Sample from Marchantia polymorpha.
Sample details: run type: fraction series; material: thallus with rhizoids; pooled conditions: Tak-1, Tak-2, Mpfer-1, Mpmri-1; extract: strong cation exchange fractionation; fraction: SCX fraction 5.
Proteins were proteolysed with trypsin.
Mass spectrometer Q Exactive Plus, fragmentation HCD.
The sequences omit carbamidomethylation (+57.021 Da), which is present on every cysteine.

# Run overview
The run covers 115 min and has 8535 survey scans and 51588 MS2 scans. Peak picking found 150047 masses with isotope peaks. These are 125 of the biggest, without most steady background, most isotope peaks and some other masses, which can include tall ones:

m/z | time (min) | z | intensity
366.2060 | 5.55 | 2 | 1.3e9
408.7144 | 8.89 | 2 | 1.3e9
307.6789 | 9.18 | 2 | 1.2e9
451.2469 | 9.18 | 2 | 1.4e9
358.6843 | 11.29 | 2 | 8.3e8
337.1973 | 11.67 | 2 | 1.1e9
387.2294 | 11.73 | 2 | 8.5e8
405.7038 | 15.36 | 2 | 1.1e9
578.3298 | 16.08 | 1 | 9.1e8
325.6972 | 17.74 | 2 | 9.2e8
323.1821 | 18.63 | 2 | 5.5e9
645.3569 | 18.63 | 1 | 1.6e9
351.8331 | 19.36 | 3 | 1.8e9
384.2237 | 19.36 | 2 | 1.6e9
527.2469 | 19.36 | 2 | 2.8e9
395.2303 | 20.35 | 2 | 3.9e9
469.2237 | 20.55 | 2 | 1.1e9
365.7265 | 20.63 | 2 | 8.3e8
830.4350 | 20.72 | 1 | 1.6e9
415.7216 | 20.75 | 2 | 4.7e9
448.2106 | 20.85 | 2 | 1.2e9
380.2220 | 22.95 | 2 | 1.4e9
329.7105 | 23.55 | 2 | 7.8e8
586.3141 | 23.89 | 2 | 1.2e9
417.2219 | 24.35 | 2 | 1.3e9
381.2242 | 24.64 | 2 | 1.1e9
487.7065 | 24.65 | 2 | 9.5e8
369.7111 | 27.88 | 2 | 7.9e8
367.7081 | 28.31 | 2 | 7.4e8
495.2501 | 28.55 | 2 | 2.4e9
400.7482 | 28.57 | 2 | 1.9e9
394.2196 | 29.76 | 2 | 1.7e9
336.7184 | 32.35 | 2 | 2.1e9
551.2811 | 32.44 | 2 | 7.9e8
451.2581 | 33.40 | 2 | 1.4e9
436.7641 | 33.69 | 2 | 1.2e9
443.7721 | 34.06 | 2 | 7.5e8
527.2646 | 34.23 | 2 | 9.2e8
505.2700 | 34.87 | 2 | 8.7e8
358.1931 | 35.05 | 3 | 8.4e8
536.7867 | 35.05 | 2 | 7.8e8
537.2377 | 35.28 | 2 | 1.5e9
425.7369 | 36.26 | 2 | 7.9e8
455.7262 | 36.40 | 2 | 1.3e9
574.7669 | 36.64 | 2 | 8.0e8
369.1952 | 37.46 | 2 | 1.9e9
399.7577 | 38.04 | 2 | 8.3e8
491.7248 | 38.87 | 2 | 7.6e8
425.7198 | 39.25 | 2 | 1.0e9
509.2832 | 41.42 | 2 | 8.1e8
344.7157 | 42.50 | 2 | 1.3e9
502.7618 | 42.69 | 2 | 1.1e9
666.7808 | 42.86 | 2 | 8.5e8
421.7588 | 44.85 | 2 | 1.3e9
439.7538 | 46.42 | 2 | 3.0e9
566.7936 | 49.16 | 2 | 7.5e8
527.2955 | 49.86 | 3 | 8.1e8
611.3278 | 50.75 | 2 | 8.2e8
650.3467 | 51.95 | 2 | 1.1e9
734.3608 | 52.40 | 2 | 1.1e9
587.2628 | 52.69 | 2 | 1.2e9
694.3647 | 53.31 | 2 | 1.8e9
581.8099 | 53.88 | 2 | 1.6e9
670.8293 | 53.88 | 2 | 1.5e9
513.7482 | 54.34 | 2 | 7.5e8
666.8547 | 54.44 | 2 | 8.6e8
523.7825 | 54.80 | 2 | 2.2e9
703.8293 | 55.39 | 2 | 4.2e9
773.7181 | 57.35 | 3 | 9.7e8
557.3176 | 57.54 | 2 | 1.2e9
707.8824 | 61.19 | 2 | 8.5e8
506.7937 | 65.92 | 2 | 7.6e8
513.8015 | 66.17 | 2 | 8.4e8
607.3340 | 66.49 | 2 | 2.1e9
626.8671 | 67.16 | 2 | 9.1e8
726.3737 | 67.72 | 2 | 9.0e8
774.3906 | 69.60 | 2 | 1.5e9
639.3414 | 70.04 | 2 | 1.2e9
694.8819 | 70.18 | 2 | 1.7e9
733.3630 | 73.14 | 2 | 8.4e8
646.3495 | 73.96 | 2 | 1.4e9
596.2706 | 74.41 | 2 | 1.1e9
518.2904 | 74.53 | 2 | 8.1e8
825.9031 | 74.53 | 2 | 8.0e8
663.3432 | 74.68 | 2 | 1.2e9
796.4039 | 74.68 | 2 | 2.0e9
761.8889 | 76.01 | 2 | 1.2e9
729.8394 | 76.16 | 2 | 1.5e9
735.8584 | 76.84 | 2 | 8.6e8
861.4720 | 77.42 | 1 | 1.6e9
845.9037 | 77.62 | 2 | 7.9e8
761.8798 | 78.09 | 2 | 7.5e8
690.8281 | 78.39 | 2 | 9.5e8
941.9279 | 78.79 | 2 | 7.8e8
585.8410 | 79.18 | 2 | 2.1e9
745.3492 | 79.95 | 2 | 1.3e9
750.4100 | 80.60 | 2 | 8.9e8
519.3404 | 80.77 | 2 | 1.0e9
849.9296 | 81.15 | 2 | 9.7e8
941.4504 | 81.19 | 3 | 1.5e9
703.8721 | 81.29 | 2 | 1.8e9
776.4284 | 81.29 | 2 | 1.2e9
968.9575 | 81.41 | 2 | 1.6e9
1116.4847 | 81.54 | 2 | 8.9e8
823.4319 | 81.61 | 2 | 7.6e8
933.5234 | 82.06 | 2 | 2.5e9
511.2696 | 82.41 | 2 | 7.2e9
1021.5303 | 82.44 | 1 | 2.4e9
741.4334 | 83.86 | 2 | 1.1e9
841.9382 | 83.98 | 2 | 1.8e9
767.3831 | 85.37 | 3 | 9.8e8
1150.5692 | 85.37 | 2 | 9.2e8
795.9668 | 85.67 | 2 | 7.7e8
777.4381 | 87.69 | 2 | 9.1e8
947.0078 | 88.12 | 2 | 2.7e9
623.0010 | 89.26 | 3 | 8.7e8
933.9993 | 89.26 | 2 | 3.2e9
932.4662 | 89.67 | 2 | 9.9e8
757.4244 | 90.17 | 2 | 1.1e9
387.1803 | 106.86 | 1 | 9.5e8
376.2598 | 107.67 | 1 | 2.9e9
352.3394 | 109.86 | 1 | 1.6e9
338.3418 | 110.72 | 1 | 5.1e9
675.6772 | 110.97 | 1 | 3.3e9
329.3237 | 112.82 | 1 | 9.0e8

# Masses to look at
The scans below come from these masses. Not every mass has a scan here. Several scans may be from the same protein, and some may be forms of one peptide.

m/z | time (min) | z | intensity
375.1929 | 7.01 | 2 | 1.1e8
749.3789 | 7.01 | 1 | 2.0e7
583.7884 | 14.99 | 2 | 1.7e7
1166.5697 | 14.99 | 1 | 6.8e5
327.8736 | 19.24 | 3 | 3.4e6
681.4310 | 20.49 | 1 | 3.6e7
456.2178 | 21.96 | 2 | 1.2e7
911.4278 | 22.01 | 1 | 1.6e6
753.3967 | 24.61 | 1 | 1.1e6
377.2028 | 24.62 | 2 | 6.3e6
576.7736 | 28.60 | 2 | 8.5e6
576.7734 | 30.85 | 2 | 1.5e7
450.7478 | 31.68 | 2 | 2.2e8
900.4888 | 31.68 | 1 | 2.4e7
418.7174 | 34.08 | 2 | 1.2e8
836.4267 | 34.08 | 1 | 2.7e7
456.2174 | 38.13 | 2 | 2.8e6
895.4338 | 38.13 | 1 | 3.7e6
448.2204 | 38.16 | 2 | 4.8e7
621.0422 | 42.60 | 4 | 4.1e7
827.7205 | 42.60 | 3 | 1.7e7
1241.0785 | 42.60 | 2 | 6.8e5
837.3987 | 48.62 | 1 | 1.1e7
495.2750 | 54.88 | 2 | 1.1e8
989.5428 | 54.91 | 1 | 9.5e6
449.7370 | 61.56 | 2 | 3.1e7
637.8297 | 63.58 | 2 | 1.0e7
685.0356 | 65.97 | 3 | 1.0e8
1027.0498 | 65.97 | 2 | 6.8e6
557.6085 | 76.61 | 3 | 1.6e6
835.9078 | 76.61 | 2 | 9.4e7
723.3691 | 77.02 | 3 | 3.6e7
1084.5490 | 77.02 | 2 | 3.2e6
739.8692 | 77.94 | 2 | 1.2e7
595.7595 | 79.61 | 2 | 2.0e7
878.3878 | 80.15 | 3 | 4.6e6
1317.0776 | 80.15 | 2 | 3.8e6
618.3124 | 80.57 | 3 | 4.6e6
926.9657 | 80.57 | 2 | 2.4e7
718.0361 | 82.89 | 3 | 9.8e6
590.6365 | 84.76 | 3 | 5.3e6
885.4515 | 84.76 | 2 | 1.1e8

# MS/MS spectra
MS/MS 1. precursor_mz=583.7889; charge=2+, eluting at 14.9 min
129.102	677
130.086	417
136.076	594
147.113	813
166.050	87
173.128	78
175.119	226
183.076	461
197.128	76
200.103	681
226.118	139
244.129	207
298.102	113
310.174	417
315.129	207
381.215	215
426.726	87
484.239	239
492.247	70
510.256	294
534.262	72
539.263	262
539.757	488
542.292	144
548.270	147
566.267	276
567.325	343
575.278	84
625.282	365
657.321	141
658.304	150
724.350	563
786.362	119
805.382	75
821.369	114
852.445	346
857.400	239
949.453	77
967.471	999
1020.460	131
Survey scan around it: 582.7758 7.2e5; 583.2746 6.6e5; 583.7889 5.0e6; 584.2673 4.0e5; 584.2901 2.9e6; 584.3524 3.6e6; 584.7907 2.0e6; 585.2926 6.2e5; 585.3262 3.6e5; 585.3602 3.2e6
What it could be:
  AQDKVDEAYK, 99%
Annotation: 147.113 is y1 | 310.174 is y2 | 381.215 is y3 | 510.256 is y4 | 625.282 is y5 | 724.350 is y6 | 852.445 is y7 | 426.726 is y7²⁺ | 967.471 is y8 | 484.239 is y8²⁺ | 548.270 is y9²⁺ | 200.103 is b2 | 315.129 is b3 | 542.292 is b5 | 657.321 is b6 | 786.362 is b7 | 857.400 is b8 | 1020.460 is b9 | 129.102 is y1-H2O | 130.086 is y1-NH3 | 492.247 is y4-H2O | 949.453 is y8-H2O | 539.263 is y9-H2O²⁺ | 539.757 is y9-NH3²⁺ | 183.076 is b2-NH3 | 298.102 is b3-NH3 | 575.278 is prec-NH3²⁺ | 244.129 is internal-DK | 136.076 is immonium Y

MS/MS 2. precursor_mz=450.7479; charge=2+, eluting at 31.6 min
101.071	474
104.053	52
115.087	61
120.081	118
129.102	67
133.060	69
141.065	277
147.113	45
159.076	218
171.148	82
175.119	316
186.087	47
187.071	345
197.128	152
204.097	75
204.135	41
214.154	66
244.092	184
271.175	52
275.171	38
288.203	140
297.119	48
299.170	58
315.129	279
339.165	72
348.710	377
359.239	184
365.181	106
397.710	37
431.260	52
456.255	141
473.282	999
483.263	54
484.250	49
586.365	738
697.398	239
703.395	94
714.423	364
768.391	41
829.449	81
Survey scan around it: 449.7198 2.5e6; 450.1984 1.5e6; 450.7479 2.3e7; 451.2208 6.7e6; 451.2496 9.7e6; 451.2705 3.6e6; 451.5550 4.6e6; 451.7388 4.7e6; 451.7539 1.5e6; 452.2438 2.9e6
What it could be:
  ADQINALR, 99%
Annotation: 175.119 is y1 | 288.203 is y2 | 359.239 is y3 | 473.282 is y4 | 586.365 is y5 | 714.423 is y6 | 829.449 is y7 | 187.071 is b2 | 315.129 is b3 | 271.175 is y2-NH3 | 456.255 is y4-NH3 | 697.398 is y6-NH3 | 297.119 is b3-H2O | 159.076 is a2 | 186.087 is internal-NA | 244.092 is internal-DQ | 299.170 is internal-INA | 101.071 is immonium Q

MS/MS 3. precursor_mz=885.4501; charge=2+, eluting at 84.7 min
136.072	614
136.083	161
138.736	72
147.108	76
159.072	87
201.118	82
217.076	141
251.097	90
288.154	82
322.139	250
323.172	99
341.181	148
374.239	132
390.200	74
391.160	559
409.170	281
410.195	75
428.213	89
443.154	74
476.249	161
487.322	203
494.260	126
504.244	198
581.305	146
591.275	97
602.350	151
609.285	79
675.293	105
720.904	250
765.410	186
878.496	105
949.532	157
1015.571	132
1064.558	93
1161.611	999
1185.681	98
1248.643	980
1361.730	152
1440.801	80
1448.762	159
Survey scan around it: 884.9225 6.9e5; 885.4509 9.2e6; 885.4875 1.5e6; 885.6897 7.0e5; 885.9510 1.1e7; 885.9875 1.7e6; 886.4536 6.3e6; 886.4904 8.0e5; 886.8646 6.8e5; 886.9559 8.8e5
What it could be:
  TGYSISPDALYDIQVK, 99%
Annotation: 374.239 is y3 | 487.322 is y4 | 602.350 is y5 | 765.410 is y6 | 878.496 is y7 | 949.532 is y8 | 1064.558 is y9 | 1161.611 is y10 | 581.305 is y10²⁺ | 1248.643 is y11 | 1361.730 is y12 | 1448.762 is y13 | 322.139 is b3 | 409.170 is b4 | 609.285 is b6 | 391.160 is b4-H2O | 504.244 is b5-H2O | 591.275 is b6-H2O | 288.154 is internal-SIS | 675.293 is internal-PDALYD

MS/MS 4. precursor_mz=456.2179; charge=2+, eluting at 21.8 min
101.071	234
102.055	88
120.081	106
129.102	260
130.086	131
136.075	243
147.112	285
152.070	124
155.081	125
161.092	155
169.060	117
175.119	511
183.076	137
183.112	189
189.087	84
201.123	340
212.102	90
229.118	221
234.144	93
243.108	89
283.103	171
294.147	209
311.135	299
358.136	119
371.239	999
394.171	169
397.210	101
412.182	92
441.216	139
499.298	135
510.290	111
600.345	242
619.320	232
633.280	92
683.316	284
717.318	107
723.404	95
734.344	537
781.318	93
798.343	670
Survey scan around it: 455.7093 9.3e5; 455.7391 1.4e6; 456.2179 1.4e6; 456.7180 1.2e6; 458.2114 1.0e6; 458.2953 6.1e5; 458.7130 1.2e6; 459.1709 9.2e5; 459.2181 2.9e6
What it could be:
  IDNQFM(ox)K, 99%
Annotation: 147.112 is y1 | 294.147 is y2 | 441.216 is y3 | 683.316 is y5 | 798.343 is y6 | 229.118 is b2 | 129.102 is y1-H2O | 130.086 is y1-NH3 | 619.320 is y5-CH4SO | 734.344 is y6-CH4SO | 781.318 is y6-NH3 | 201.123 is a2 | 358.136 is internal-DNQ | 101.071 is immonium Q | 120.081 is immonium F

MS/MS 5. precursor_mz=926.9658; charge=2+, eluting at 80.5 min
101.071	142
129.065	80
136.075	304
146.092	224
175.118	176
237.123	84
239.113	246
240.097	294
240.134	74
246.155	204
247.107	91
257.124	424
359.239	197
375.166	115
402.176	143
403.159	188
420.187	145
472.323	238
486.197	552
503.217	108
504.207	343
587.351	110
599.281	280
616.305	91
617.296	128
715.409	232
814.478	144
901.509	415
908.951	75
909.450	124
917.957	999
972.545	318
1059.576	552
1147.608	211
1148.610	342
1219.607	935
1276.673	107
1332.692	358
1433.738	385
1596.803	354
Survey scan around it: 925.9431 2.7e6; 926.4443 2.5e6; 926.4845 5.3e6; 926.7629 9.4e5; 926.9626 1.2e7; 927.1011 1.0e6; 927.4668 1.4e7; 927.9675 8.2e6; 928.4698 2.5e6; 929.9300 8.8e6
What it could be:
  QQYTLCSASVQDIIAR, 99%
Annotation: 175.118 is y1 | 246.155 is y2 | 359.239 is y3 | 472.323 is y4 | 587.351 is y5 | 715.409 is y6 | 814.478 is y7 | 901.509 is y8 | 972.545 is y9 | 1059.576 is y10 | 1219.607 is y11 | 1332.692 is y12 | 1433.738 is y13 | 1596.803 is y14 | 257.124 is b2 | 420.187 is b3 | 239.113 is b2-H2O | 240.097 is b2-NH3 | 402.176 is b3-H2O | 403.159 is b3-NH3 | 504.207 is b4-NH3 | 616.305 is b5-H2O | 617.296 is b5-NH3 | 101.071 is a1 | 917.957 is prec-H2O²⁺ | 375.166 is internal-TLC | 136.075 is immonium Y

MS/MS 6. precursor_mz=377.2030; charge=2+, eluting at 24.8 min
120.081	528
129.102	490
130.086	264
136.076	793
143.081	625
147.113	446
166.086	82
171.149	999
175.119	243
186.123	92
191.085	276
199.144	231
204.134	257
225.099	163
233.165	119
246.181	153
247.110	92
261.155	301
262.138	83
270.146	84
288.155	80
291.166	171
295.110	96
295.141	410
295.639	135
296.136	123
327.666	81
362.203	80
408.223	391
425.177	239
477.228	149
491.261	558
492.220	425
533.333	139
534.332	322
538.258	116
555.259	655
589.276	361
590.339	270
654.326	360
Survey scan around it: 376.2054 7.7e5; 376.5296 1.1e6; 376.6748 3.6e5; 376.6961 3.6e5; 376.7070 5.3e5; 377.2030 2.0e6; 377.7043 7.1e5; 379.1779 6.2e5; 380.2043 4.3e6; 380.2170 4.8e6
What it could be:
  VVM(ox)FGGK, 99%
Annotation: 147.113 is y1 | 204.134 is y2 | 261.155 is y3 | 408.223 is y4 | 555.259 is y5 | 654.326 is y6 | 327.666 is y6²⁺ | 199.144 is b2 | 129.102 is y1-H2O | 130.086 is y1-NH3 | 186.123 is y2-H2O | 491.261 is y5-CH4SO | 589.276 is b6-H2O | 171.149 is a2 | 247.110 is internal-VM(ox) | 295.110 is internal-M(ox)F | 120.081 is immonium F

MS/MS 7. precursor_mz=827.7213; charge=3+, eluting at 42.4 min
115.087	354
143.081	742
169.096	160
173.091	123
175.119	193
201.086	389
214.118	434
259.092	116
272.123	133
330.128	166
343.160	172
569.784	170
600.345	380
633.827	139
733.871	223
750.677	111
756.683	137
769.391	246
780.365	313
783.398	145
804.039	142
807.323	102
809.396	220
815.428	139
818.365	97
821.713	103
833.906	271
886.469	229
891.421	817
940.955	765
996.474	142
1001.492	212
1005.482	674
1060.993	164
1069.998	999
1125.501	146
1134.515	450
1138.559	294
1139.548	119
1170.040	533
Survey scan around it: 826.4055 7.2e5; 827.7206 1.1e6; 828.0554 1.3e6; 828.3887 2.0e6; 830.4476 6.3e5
What it could be:
  AAAEEEVDEAAEKHDASQPQTVR, 99%
Annotation: 175.119 is y1 | 600.345 is y5 | 815.428 is y7 | 886.469 is y8 | 1001.492 is y9 | 1138.559 is y10 | 569.784 is y10²⁺ | 633.827 is y11²⁺ | 733.871 is y13²⁺ | 769.391 is y14²⁺ | 833.906 is y15²⁺ | 891.421 is y16²⁺ | 940.955 is y17²⁺ | 1005.482 is y18²⁺ | 1069.998 is y19²⁺ | 1134.515 is y20²⁺ | 756.683 is y20³⁺ | 1170.040 is y21²⁺ | 780.365 is y21³⁺ | 804.039 is y22³⁺ | 143.081 is b2 | 214.118 is b3 | 343.160 is b4 | 996.474 is y18-H2O²⁺ | 1060.993 is y19-H2O²⁺ | 1125.501 is y20-H2O²⁺ | 115.087 is a2 | 821.713 is prec-H2O³⁺ | 173.091 is internal-AE-CO | 201.086 is internal-AE | 259.092 is internal-EE | 272.123 is internal-AAE | 330.128 is internal-AEE

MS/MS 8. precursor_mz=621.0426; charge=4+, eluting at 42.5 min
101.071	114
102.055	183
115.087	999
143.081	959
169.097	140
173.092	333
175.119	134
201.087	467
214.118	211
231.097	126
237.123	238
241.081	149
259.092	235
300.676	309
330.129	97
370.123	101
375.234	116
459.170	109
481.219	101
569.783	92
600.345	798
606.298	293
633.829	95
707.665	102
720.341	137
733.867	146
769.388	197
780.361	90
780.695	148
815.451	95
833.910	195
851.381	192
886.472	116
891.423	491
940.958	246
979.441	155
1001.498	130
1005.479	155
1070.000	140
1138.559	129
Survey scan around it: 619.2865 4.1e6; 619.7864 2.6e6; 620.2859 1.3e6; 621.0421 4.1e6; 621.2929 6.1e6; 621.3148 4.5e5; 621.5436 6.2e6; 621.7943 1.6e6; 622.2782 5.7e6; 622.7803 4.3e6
The same neutral mass as scan 7, in a different charge state and at about the same time. The peaks in common include that scan's y13²⁺, y14²⁺, y15²⁺, y16²⁺, y17²⁺, y18²⁺, y19²⁺ and y21³⁺.
What it could be:
  AAAEEEVDEAAEKHDASQPQTVR, 99%
Annotation: 175.119 is y1 | 375.234 is y3 | 600.345 is y5 | 300.676 is y5²⁺ | 886.472 is y8 | 1001.498 is y9 | 1138.559 is y10 | 569.783 is y10²⁺ | 633.829 is y11²⁺ | 733.867 is y13²⁺ | 769.388 is y14²⁺ | 833.910 is y15²⁺ | 891.423 is y16²⁺ | 940.958 is y17²⁺ | 1005.479 is y18²⁺ | 1070.000 is y19²⁺ | 780.361 is y21³⁺ | 143.081 is b2 | 214.118 is b3 | 115.087 is a2 | 173.092 is internal-AE-CO | 201.087 is internal-AE | 231.097 is internal-EE-CO | 241.081 is internal-EE-H2O | 259.092 is internal-EE | 330.129 is internal-AEE | 459.170 is internal-AEEE | 101.071 is immonium Q | 102.055 is immonium E | 780.695 is y21³⁺ iso1

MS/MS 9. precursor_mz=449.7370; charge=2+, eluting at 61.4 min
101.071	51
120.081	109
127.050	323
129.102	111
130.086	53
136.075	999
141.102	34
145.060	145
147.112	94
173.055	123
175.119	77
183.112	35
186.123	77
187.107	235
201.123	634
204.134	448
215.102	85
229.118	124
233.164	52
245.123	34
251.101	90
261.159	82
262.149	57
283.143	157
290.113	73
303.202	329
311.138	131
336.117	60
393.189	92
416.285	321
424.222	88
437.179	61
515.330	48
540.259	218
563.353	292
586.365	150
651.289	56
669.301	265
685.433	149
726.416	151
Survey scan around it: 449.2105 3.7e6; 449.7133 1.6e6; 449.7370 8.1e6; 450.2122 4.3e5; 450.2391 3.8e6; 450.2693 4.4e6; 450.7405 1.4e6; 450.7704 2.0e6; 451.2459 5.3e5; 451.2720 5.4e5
What it could be:
  GDYFLVGK, 99%
Annotation: 147.112 is y1 | 204.134 is y2 | 303.202 is y3 | 416.285 is y4 | 563.353 is y5 | 726.416 is y6 | 173.055 is b2 | 336.117 is b3 | 129.102 is y1-H2O | 130.086 is y1-NH3 | 186.123 is y2-H2O | 187.107 is y2-NH3 | 145.060 is a2 | 233.164 is internal-FL-CO | 261.159 is internal-FL | 283.143 is internal-YF-CO | 311.138 is internal-YF | 424.222 is internal-YFL | 120.081 is immonium F | 136.075 is immonium Y

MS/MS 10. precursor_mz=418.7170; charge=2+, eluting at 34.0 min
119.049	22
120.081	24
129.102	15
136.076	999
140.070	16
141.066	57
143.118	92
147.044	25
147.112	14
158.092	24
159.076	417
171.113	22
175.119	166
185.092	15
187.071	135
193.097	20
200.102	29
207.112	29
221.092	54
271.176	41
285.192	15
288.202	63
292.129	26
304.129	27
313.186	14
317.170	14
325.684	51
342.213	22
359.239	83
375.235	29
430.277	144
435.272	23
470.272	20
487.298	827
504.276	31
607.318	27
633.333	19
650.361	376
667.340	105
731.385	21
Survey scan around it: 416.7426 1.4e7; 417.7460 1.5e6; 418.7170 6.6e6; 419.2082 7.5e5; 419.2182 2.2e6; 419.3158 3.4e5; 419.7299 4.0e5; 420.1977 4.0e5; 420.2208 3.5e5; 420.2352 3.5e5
What it could be:
  DAYGAALR, 99%
Annotation: 175.119 is y1 | 288.202 is y2 | 359.239 is y3 | 430.277 is y4 | 487.298 is y5 | 650.361 is y6 | 325.684 is y6²⁺ | 187.071 is b2 | 158.092 is y1-NH3 | 271.176 is y2-NH3 | 342.213 is y3-NH3 | 470.272 is y5-NH3 | 633.333 is y6-NH3 | 317.170 is y6-NH3²⁺ | 159.076 is a2 | 193.097 is internal-YG-CO | 200.102 is internal-GAA | 221.092 is internal-YG | 292.129 is internal-AYG | 313.186 is internal-GAAL | 136.076 is immonium Y

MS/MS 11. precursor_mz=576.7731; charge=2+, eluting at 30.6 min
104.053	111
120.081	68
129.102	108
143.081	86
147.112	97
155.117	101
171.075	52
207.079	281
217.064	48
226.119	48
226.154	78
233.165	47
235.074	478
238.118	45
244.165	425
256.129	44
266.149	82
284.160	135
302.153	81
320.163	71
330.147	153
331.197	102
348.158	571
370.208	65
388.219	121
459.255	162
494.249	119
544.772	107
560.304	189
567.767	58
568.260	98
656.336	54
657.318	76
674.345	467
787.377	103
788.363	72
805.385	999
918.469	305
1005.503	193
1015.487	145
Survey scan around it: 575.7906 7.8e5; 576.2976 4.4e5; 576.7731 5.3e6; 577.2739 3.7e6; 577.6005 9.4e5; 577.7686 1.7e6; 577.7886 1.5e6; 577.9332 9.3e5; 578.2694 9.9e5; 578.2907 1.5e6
What it could be:
  M(ox)SIMNTAGSPK, 99%
Annotation: 147.112 is y1 | 244.165 is y2 | 331.197 is y3 | 388.219 is y4 | 459.255 is y5 | 560.304 is y6 | 674.345 is y7 | 805.385 is y8 | 918.469 is y9 | 1005.503 is y10 | 235.074 is b2 | 348.158 is b3 | 129.102 is y1-H2O | 226.154 is y2-H2O | 370.208 is y4-H2O | 656.336 is y7-H2O | 657.318 is y7-NH3 | 787.377 is y8-H2O | 788.363 is y8-NH3 | 494.249 is y10-H2O²⁺ | 171.075 is b2-CH4SO | 217.064 is b2-H2O | 284.160 is b3-CH4SO | 330.147 is b3-H2O | 207.079 is a2 | 320.163 is a3 | 544.772 is prec-CH4SO²⁺ | 567.767 is prec-H2O²⁺ | 568.260 is prec-NH3²⁺ | 104.053 is immonium M

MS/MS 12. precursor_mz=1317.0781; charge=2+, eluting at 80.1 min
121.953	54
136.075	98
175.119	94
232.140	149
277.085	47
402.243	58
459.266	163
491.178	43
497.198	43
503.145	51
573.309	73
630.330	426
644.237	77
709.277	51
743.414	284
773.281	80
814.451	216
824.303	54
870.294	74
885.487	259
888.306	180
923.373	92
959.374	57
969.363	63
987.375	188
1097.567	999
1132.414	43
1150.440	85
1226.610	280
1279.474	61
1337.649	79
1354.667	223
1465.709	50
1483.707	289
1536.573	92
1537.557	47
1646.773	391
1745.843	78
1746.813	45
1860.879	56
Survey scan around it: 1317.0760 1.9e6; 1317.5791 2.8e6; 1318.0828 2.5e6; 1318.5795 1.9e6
What it could be:
  FGYEM(ox)EDVYEQEPDAALGNGGLGR, 99%
Annotation: 175.119 is y1 | 232.140 is y2 | 402.243 is y4 | 459.266 is y5 | 573.309 is y6 | 630.330 is y7 | 743.414 is y8 | 814.451 is y9 | 885.487 is y10 | 1097.567 is y12 | 1226.610 is y13 | 1354.667 is y14 | 1483.707 is y15 | 1646.773 is y16 | 1745.843 is y17 | 1860.879 is y18 | 497.198 is b4 | 644.237 is b5 | 773.281 is b6 | 888.306 is b7 | 987.375 is b8 | 1150.440 is b9 | 1279.474 is b10 | 1536.573 is b12 | 1337.649 is y14-NH3 | 1465.709 is y15-H2O | 709.277 is b6-CH4SO | 824.303 is b7-CH4SO | 870.294 is b7-H2O | 923.373 is b8-CH4SO | 969.363 is b8-H2O | 959.374 is a8 | 277.085 is internal-EM(ox) | 491.178 is internal-M(ox)EDV | 136.075 is immonium Y

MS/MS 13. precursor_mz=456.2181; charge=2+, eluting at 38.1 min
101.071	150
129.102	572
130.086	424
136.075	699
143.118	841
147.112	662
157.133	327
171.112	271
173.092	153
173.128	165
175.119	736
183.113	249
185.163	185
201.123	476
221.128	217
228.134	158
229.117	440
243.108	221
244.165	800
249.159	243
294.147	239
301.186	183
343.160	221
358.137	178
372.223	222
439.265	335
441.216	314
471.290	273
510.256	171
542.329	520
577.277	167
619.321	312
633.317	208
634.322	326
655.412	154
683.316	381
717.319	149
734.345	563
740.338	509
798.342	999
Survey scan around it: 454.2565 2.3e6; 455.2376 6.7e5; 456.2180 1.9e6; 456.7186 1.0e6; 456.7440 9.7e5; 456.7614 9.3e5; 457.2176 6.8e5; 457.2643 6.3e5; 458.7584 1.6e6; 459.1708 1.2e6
Same precursor as scan 4, but 16 min later. Recurring here: scan 4's b2, y1, y2, y3, y5 and y6.
What it could be:
  IDNQFM(ox)K, 99%
Annotation: 147.112 is y1 | 294.147 is y2 | 441.216 is y3 | 683.316 is y5 | 798.342 is y6 | 229.117 is b2 | 343.160 is b3 | 129.102 is y1-H2O | 130.086 is y1-NH3 | 619.321 is y5-CH4SO | 734.345 is y6-CH4SO | 201.123 is a2 | 358.137 is internal-DNQ | 101.071 is immonium Q

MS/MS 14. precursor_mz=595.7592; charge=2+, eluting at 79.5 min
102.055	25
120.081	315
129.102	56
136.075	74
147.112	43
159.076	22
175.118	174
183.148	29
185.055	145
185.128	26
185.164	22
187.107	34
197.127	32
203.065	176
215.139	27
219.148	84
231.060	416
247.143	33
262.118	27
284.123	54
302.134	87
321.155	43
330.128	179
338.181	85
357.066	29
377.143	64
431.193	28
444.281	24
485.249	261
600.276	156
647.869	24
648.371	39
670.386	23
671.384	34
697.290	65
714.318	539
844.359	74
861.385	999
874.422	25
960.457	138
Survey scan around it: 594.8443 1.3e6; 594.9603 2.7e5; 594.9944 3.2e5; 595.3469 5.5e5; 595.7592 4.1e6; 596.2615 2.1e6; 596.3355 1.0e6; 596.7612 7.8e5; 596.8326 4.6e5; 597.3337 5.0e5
What it could be:
  DDVFNDFYR, 99%
Annotation: 175.118 is y1 | 338.181 is y2 | 485.249 is y3 | 600.276 is y4 | 714.318 is y5 | 861.385 is y6 | 431.193 is y6²⁺ | 960.457 is y7 | 231.060 is b2 | 330.128 is b3 | 321.155 is y2-NH3 | 697.290 is y5-NH3 | 844.359 is y6-NH3 | 203.065 is a2 | 302.134 is a3 | 219.148 is internal-VF-CO | 247.143 is internal-VF | 262.118 is internal-FN | 377.143 is internal-FND | 120.081 is immonium F | 136.075 is immonium Y

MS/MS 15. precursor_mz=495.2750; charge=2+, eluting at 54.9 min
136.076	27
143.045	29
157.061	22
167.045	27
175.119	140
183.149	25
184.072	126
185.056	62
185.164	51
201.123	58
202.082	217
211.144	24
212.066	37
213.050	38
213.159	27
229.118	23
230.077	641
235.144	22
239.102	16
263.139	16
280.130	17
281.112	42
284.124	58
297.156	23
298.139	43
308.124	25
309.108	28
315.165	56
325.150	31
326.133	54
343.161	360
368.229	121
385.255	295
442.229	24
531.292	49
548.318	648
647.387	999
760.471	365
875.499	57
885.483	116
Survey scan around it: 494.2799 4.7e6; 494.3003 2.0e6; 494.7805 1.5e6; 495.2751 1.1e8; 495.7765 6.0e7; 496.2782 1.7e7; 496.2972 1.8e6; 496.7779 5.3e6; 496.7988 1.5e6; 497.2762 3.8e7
What it could be:
  NDIVYPIR, 99%
Annotation: 175.119 is y1 | 385.255 is y3 | 548.318 is y4 | 647.387 is y5 | 760.471 is y6 | 875.499 is y7 | 230.077 is b2 | 343.161 is b3 | 442.229 is b4 | 368.229 is y3-NH3 | 531.292 is y4-NH3 | 212.066 is b2-H2O | 213.050 is b2-NH3 | 325.150 is b3-H2O | 326.133 is b3-NH3 | 202.082 is a2 | 315.165 is a3 | 183.149 is internal-PI-CO | 185.164 is internal-IV-CO | 201.123 is internal-DI-CO | 211.144 is internal-PI | 213.159 is internal-IV | 229.118 is internal-DI | 235.144 is internal-VY-CO | 263.139 is internal-VY | 136.076 is immonium Y

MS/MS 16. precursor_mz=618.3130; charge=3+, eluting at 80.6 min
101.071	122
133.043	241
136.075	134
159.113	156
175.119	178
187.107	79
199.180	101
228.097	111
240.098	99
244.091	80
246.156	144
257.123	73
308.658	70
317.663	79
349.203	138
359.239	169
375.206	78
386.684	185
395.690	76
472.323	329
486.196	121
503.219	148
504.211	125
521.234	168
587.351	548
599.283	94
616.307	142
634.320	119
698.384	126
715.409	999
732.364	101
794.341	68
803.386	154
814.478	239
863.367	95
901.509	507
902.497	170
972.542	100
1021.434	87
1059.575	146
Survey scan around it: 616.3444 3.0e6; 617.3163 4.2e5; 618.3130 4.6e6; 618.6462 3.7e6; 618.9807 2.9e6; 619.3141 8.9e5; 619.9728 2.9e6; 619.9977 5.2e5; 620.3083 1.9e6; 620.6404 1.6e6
The same neutral mass as scan 5, at another charge and at about the same time. Shared peaks include that scan's y3, y4, y5, y6, y7, y8, y9 and y10.
What it could be:
  QQYTLCSASVQDIIAR, 99%
Annotation: 175.119 is y1 | 246.156 is y2 | 359.239 is y3 | 472.323 is y4 | 587.351 is y5 | 715.409 is y6 | 814.478 is y7 | 901.509 is y8 | 972.542 is y9 | 1059.575 is y10 | 257.123 is b2 | 521.234 is b4 | 634.320 is b5 | 794.341 is b6 | 698.384 is y6-NH3 | 349.203 is y6-H2O²⁺ | 240.098 is b2-NH3 | 503.219 is b4-H2O | 504.211 is b4-NH3 | 616.307 is b5-H2O | 863.367 is b7-H2O | 1021.434 is b9-H2O | 101.071 is a1 | 159.113 is internal-SV-CO | 187.107 is internal-SV | 244.091 is internal-QD | 133.043 is immonium C(cam) | 136.075 is immonium Y

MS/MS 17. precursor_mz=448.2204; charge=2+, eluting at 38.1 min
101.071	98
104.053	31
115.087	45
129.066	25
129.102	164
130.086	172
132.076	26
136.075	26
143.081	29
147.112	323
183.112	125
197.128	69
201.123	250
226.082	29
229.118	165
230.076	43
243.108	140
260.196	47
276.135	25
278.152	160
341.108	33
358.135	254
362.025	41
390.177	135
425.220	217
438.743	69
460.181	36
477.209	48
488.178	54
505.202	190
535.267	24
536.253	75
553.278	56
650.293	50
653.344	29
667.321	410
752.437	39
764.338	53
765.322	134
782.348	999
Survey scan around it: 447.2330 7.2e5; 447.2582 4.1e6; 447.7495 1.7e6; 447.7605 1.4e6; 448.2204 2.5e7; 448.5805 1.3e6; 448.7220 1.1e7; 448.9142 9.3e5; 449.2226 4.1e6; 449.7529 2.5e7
Relative to scan 4, this peptide measures about 16.00 Da lighter. The peaks in common include scan 4's b2 and y1. Moved by the same mass: that scan's y2 to 278.152, y3 to 425.220, y5 to 667.321, y6 to 782.348.
What it could be:
  IDNQFMK, 99%
Annotation: 147.112 is y1 | 278.152 is y2 | 425.220 is y3 | 553.278 is y4 | 667.321 is y5 | 782.348 is y6 | 229.118 is b2 | 129.102 is y1-H2O | 130.086 is y1-NH3 | 535.267 is y4-H2O | 536.253 is y4-NH3 | 650.293 is y5-NH3 | 764.338 is y6-H2O | 765.322 is y6-NH3 | 201.123 is a2 | 230.076 is internal-DN | 243.108 is internal-NQ | 276.135 is internal-QF | 358.135 is internal-DNQ | 390.177 is internal-NQF | 505.202 is internal-DNQF | 101.071 is immonium Q | 104.053 is immonium M

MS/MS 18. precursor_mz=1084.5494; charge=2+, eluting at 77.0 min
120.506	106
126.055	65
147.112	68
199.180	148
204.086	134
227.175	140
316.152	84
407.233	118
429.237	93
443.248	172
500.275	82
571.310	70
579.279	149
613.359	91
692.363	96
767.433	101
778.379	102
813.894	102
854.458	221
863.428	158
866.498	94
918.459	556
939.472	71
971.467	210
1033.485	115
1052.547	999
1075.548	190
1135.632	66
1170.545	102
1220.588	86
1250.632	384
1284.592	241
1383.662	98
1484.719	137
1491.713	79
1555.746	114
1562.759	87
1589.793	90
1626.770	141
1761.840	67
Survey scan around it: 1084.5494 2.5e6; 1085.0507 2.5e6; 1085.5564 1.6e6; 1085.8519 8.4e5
What it could be:
  LITDVAATVNHDPEIGDM(ox)LK, 99%
Annotation: 147.112 is y1 | 407.233 is y3 | 579.279 is y5 | 692.363 is y6 | 918.459 is y8 | 1033.485 is y9 | 1170.545 is y10 | 1284.592 is y11 | 1383.662 is y12 | 1484.719 is y13 | 1555.746 is y14 | 778.379 is y14²⁺ | 1626.770 is y15 | 813.894 is y15²⁺ | 863.428 is y16²⁺ | 971.467 is y18²⁺ | 227.175 is b2 | 443.248 is b4 | 613.359 is b6 | 1135.632 is b11 | 1250.632 is b12 | 1589.793 is b15 | 1761.840 is b17 | 854.458 is y8-CH4SO | 1220.588 is y11-CH4SO | 767.433 is b8-H2O | 866.498 is b9-H2O | 199.180 is a2 | 1052.547 is prec-CH4SO²⁺ | 1075.548 is prec-H2O²⁺ | 316.152 is internal-TDV | 429.237 is internal-ITDV

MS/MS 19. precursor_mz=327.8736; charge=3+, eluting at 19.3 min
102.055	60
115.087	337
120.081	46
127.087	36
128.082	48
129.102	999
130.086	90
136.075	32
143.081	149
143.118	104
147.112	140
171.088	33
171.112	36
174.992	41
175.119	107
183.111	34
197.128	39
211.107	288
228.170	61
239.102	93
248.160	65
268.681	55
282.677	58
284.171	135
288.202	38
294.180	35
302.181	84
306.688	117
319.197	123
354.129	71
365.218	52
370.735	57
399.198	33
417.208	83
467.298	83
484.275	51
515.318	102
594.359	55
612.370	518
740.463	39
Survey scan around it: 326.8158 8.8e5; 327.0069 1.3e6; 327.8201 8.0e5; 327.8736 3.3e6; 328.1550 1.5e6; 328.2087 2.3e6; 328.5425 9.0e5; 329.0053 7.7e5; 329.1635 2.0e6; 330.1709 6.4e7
What it could be:
  AAVKPPVATK, 99%
Annotation: 147.112 is y1 | 248.160 is y2 | 319.197 is y3 | 515.318 is y5 | 612.370 is y6 | 306.688 is y6²⁺ | 740.463 is y7 | 370.735 is y7²⁺ | 143.081 is b2 | 467.298 is b5 | 282.677 is b6²⁺ | 129.102 is y1-H2O | 130.086 is y1-NH3 | 594.359 is y6-H2O | 115.087 is a2 | 143.118 is internal-AV-CO | 171.112 is internal-AV | 197.128 is internal-PV | 228.170 is internal-VK | 294.180 is internal-PPV | 365.218 is internal-PPVA

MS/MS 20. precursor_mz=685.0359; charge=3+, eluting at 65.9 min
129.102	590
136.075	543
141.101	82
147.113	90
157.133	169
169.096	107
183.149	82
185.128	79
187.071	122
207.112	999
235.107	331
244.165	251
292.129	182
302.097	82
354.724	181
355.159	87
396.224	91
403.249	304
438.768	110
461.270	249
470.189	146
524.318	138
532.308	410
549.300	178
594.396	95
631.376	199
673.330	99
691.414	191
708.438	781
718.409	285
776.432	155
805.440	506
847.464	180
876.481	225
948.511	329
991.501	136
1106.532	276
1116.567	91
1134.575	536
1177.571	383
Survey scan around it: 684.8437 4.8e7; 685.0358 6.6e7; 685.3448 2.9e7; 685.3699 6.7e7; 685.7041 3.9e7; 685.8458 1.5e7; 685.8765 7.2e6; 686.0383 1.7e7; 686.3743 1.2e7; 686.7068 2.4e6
What it could be:
  AIKPIANPAADDASSVASNIK, 99%
Annotation: 147.113 is y1 | 461.270 is y4 | 532.308 is y5 | 631.376 is y6 | 718.409 is y7 | 805.440 is y8 | 876.481 is y9 | 991.501 is y10 | 1106.532 is y11 | 1177.571 is y12 | 673.330 is y14²⁺ | 185.128 is b2 | 594.396 is b6 | 708.438 is b7 | 354.724 is b7²⁺ | 403.249 is b8²⁺ | 438.768 is b9²⁺ | 129.102 is y1-H2O | 691.414 is b7-NH3 | 157.133 is a2 | 141.101 is internal-PA-CO | 169.096 is internal-PA | 187.071 is internal-AD | 302.097 is internal-ADD | 355.159 is internal-PAAD | 396.224 is internal-PIAN | 470.189 is internal-PAADD

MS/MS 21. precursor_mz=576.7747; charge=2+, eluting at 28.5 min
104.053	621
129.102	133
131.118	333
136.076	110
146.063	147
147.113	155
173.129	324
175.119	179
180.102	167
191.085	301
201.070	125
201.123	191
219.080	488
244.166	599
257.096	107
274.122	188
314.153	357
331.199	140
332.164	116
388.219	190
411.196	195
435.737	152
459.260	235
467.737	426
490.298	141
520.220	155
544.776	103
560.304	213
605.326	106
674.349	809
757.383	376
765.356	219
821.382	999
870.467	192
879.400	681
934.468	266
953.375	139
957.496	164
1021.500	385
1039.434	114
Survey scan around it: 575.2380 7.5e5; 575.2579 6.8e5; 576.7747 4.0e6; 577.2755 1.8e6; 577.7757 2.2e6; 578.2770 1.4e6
The same precursor as scan 11, but 2 min earlier. A modification may sit on another residue here, which would move the fragments between the two sites. The peaks in common include scan 11's y1, y2, y3, y4, y5, y6 and y7.
What it could be:
  MSIM(ox)NTAGSPK, 99%
Annotation: 147.113 is y1 | 244.166 is y2 | 331.199 is y3 | 388.219 is y4 | 459.260 is y5 | 560.304 is y6 | 674.349 is y7 | 821.382 is y8 | 411.196 is y8²⁺ | 934.468 is y9 | 467.737 is y9²⁺ | 1021.500 is y10 | 219.080 is b2 | 332.164 is b3 | 129.102 is y1-H2O | 757.383 is y8-CH4SO | 870.467 is y9-CH4SO | 435.737 is y9-CH4SO²⁺ | 957.496 is y10-CH4SO | 201.070 is b2-H2O | 314.153 is b3-H2O | 191.085 is a2 | 544.776 is prec-CH4SO²⁺ | 173.129 is internal-SI-CO | 201.123 is internal-SI | 104.053 is immonium M
Further peaks fit a co-eluting peptide: LCNCDTLTR [z=2] - 175.119 is y1 | 274.122 is b2 | 490.298 is y4 | 605.326 is y5 | 765.356 is y6 | 879.400 is y7 | 1039.434 is y8

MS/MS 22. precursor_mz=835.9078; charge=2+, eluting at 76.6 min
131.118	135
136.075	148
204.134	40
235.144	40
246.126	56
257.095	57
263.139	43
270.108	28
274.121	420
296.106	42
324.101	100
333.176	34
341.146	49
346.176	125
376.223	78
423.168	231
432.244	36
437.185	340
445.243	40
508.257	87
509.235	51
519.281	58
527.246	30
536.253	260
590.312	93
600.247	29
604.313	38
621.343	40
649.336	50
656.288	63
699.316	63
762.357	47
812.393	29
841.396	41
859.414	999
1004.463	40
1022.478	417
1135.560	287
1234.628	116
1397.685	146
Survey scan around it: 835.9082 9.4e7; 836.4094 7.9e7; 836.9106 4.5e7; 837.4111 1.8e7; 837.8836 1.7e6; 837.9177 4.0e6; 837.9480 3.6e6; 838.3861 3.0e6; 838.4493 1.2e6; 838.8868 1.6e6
What it could be:
  ICYVLYPGDASVEGK, 99%
Annotation: 204.134 is y2 | 333.176 is y3 | 432.244 is y4 | 519.281 is y5 | 590.312 is y6 | 762.357 is y8 | 859.414 is y9 | 1022.478 is y10 | 1135.560 is y11 | 1234.628 is y12 | 1397.685 is y13 | 274.121 is b2 | 437.185 is b3 | 536.253 is b4 | 649.336 is b5 | 812.393 is b6 | 841.396 is y9-H2O | 1004.463 is y10-H2O | 246.126 is a2 | 508.257 is a4 | 621.343 is a5 | 235.144 is internal-YV-CO | 263.139 is internal-YV | 270.108 is internal-PGD | 296.106 is internal-CY-CO | 324.101 is internal-CY | 341.146 is internal-PGDA | 376.223 is internal-YVL | 423.168 is internal-CYV | 527.246 is internal-PGDASV | 136.075 is immonium Y

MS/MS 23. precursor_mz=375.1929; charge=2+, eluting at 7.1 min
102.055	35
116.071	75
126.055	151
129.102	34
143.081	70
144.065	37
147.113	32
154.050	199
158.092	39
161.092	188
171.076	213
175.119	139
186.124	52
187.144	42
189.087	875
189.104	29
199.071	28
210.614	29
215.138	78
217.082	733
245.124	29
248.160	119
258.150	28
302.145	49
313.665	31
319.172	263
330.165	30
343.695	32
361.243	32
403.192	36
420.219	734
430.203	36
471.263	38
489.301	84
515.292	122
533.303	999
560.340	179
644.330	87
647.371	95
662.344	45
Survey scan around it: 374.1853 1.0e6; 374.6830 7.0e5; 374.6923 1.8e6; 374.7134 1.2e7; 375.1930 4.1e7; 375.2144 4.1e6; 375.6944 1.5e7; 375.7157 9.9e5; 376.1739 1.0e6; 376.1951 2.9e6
What it could be:
  SELTGSR, 99%
Annotation: 175.119 is y1 | 319.172 is y3 | 420.219 is y4 | 210.614 is y4²⁺ | 533.303 is y5 | 662.344 is y6 | 217.082 is b2 | 330.165 is b3 | 158.092 is y1-NH3 | 245.124 is y2-NH3 | 302.145 is y3-NH3 | 403.192 is y4-NH3 | 515.292 is y5-H2O | 258.150 is y5-H2O²⁺ | 644.330 is y6-H2O | 199.071 is b2-H2O | 189.087 is a2 | 187.144 is internal-LT-CO | 215.138 is internal-LT | 102.055 is immonium E

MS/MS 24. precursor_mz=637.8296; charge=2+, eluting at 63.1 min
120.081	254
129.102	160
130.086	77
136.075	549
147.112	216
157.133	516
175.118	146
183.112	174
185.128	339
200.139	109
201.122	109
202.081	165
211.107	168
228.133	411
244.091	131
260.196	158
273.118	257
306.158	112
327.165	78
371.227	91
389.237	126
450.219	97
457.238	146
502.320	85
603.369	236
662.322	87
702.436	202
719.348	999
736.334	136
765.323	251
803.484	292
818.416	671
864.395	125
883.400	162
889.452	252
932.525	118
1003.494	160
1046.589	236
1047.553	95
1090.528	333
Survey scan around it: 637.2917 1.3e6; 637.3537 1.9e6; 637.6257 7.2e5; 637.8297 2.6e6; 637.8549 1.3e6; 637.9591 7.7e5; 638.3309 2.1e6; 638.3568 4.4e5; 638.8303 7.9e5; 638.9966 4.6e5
What it could be:
  ALSNAVGNLEMR, 99%
Annotation: 175.118 is y1 | 306.158 is y2 | 662.322 is y5 | 719.348 is y6 | 818.416 is y7 | 889.452 is y8 | 1003.494 is y9 | 1090.528 is y10 | 185.128 is b2 | 457.238 is b5 | 157.133 is a2 | 183.112 is internal-LS-H2O | 201.122 is internal-LS | 202.081 is internal-SN | 273.118 is internal-SNA
Further peaks fit a co-eluting peptide: LNNETVTIELK [z=2] - 147.112 is y1 | 228.133 is b2 | 260.196 is y2 | 389.237 is y3 | 502.320 is y4 | 603.369 is y5 | 702.436 is y6 | 803.484 is y7 | 932.525 is y8

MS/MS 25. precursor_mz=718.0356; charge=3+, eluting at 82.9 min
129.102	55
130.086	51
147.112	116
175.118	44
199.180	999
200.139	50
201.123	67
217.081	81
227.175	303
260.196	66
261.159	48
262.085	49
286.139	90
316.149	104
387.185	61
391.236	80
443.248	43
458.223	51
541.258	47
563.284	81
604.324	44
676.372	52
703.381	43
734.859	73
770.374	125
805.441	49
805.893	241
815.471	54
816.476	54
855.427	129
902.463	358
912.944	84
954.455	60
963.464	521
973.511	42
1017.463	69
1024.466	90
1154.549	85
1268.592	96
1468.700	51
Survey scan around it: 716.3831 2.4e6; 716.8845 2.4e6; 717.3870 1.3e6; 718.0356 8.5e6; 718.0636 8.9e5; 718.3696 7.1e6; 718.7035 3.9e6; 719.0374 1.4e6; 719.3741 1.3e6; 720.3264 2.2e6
Compared with scan 18, the neutral mass is about 16.00 Da lighter. The peaks in common include scan 18's b2, b4 and y1. Shifted by that mass: that scan's y3 to 391.236, y5 to 563.284, y6 to 676.372, y8 to 902.463, y10 to 1154.549.
What it could be:
  LITDVAATVNHDPEIGDMLK, 99%
Annotation: 147.112 is y1 | 260.196 is y2 | 391.236 is y3 | 563.284 is y5 | 676.372 is y6 | 902.463 is y8 | 1154.549 is y10 | 1268.592 is y11 | 1468.700 is y13 | 734.859 is y13²⁺ | 770.374 is y14²⁺ | 805.893 is y15²⁺ | 855.427 is y16²⁺ | 912.944 is y17²⁺ | 963.464 is y18²⁺ | 227.175 is b2 | 443.248 is b4 | 129.102 is y1-H2O | 130.086 is y1-NH3 | 954.455 is y18-H2O²⁺ | 199.180 is a2 | 201.123 is internal-TV | 217.081 is internal-TD | 286.139 is internal-DVA | 316.149 is internal-TDV | 387.185 is internal-TDVA

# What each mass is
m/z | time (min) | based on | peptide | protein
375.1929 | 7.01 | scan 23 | SELTGSR | Alpha-1,4 glucan phosphorylase (A0A176WM91)
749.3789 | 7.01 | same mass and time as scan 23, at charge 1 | SELTGSR | Alpha-1,4 glucan phosphorylase (A0A176WM91)
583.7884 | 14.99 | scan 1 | AQDKVDEAYK | Alpha-1,4 glucan phosphorylase (A0A176WM91)
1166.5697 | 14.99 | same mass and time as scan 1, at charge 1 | AQDKVDEAYK | Alpha-1,4 glucan phosphorylase (A0A176WM91)
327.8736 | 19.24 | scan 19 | AAVKPPVATK | Alpha-1,4 glucan phosphorylase (A0A176WM91)
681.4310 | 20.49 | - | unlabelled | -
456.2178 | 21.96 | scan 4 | IDNQFM(ox)K | Alpha-1,4 glucan phosphorylase (A0A176WM91)
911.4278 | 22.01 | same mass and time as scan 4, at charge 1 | IDNQFM(ox)K | Alpha-1,4 glucan phosphorylase (A0A176WM91)
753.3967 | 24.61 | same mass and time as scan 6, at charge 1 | VVM(ox)FGGK | Alpha-1,4 glucan phosphorylase (A0A176WM91)
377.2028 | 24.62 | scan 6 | VVM(ox)FGGK | Alpha-1,4 glucan phosphorylase (A0A176WM91)
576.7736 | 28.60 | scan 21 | MSIM(ox)NTAGSPK | Alpha-1,4 glucan phosphorylase (A0A176WM91)
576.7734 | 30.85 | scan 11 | M(ox)SIMNTAGSPK | Alpha-1,4 glucan phosphorylase (A0A176WM91)
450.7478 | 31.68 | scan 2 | ADQINALR | Alpha-1,4 glucan phosphorylase (A0A176WM91)
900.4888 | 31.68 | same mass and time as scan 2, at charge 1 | ADQINALR | Alpha-1,4 glucan phosphorylase (A0A176WM91)
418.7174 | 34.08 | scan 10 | DAYGAALR | Alpha-1,4 glucan phosphorylase (A0A176WM91)
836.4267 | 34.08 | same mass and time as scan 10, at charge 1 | DAYGAALR | Alpha-1,4 glucan phosphorylase (A0A176WM91)
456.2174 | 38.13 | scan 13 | IDNQFM(ox)K | Alpha-1,4 glucan phosphorylase (A0A176WM91)
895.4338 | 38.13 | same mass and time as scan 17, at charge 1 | IDNQFMK | Alpha-1,4 glucan phosphorylase (A0A176WM91)
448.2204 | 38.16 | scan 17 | IDNQFMK | Alpha-1,4 glucan phosphorylase (A0A176WM91)
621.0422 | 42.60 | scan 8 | AAAEEEVDEAAEKHDASQPQTVR | Alpha-1,4 glucan phosphorylase (A0A176WM91)
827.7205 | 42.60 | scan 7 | AAAEEEVDEAAEKHDASQPQTVR | Alpha-1,4 glucan phosphorylase (A0A176WM91)
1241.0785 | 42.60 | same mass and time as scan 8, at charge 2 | AAAEEEVDEAAEKHDASQPQTVR | Alpha-1,4 glucan phosphorylase (A0A176WM91)
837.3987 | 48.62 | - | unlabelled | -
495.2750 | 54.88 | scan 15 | NDIVYPIR | Alpha-1,4 glucan phosphorylase (A0A176WM91)
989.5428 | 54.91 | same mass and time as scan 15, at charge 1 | NDIVYPIR | Alpha-1,4 glucan phosphorylase (A0A176WM91)
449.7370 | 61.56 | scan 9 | GDYFLVGK | Alpha-1,4 glucan phosphorylase (A0A176WM91)
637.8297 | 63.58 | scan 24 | ALSNAVGNLEMR | Alpha-1,4 glucan phosphorylase (A0A176WM91)
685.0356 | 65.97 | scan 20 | AIKPIANPAADDASSVASNIK | Alpha-1,4 glucan phosphorylase (A0A176WM91)
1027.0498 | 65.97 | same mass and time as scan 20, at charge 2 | AIKPIANPAADDASSVASNIK | Alpha-1,4 glucan phosphorylase (A0A176WM91)
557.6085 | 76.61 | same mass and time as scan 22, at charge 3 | ICYVLYPGDASVEGK | Alpha-1,4 glucan phosphorylase (A0A176WM91)
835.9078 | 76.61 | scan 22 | ICYVLYPGDASVEGK | Alpha-1,4 glucan phosphorylase (A0A176WM91)
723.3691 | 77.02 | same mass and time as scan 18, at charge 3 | LITDVAATVNHDPEIGDM(ox)LK | Alpha-1,4 glucan phosphorylase (A0A176WM91)
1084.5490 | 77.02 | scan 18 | LITDVAATVNHDPEIGDM(ox)LK | Alpha-1,4 glucan phosphorylase (A0A176WM91)
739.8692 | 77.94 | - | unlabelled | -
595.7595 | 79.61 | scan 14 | DDVFNDFYR | Alpha-1,4 glucan phosphorylase (A0A176WM91)
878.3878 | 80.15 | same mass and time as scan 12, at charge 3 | FGYEM(ox)EDVYEQEPDAALGNGGLGR | Alpha-1,4 glucan phosphorylase (A0A176WM91)
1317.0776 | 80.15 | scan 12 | FGYEM(ox)EDVYEQEPDAALGNGGLGR | Alpha-1,4 glucan phosphorylase (A0A176WM91)
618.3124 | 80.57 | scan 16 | QQYTLCSASVQDIIAR | Alpha-1,4 glucan phosphorylase (A0A176WM91)
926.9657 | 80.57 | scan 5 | QQYTLCSASVQDIIAR | Alpha-1,4 glucan phosphorylase (A0A176WM91)
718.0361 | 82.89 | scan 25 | LITDVAATVNHDPEIGDMLK | Alpha-1,4 glucan phosphorylase (A0A176WM91)
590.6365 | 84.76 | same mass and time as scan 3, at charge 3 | TGYSISPDALYDIQVK | Alpha-1,4 glucan phosphorylase (A0A176WM91)
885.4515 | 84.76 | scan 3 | TGYSISPDALYDIQVK | Alpha-1,4 glucan phosphorylase (A0A176WM91)

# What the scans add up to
- Scans 1, 2, 3, 4, 5, 6, 7, 8, 9, 10, 11, 12, 13, 14, 15, 16, 17, 18, 19, 20, 21, 22, 23, 24 and 25: 19 peptides of Alpha-1,4 glucan phosphorylase (AXG93_4145s1050, A0A176WM91). These scans cover residues 76-96, 158-177, 179-202, 258-265, 341-355, 361-376, 381-387, 470-476, 517-549, 574-582, 663-678, 716-722, 736-755, 829-836, 883-890, 898-907 and 915-925 of its 948 residues.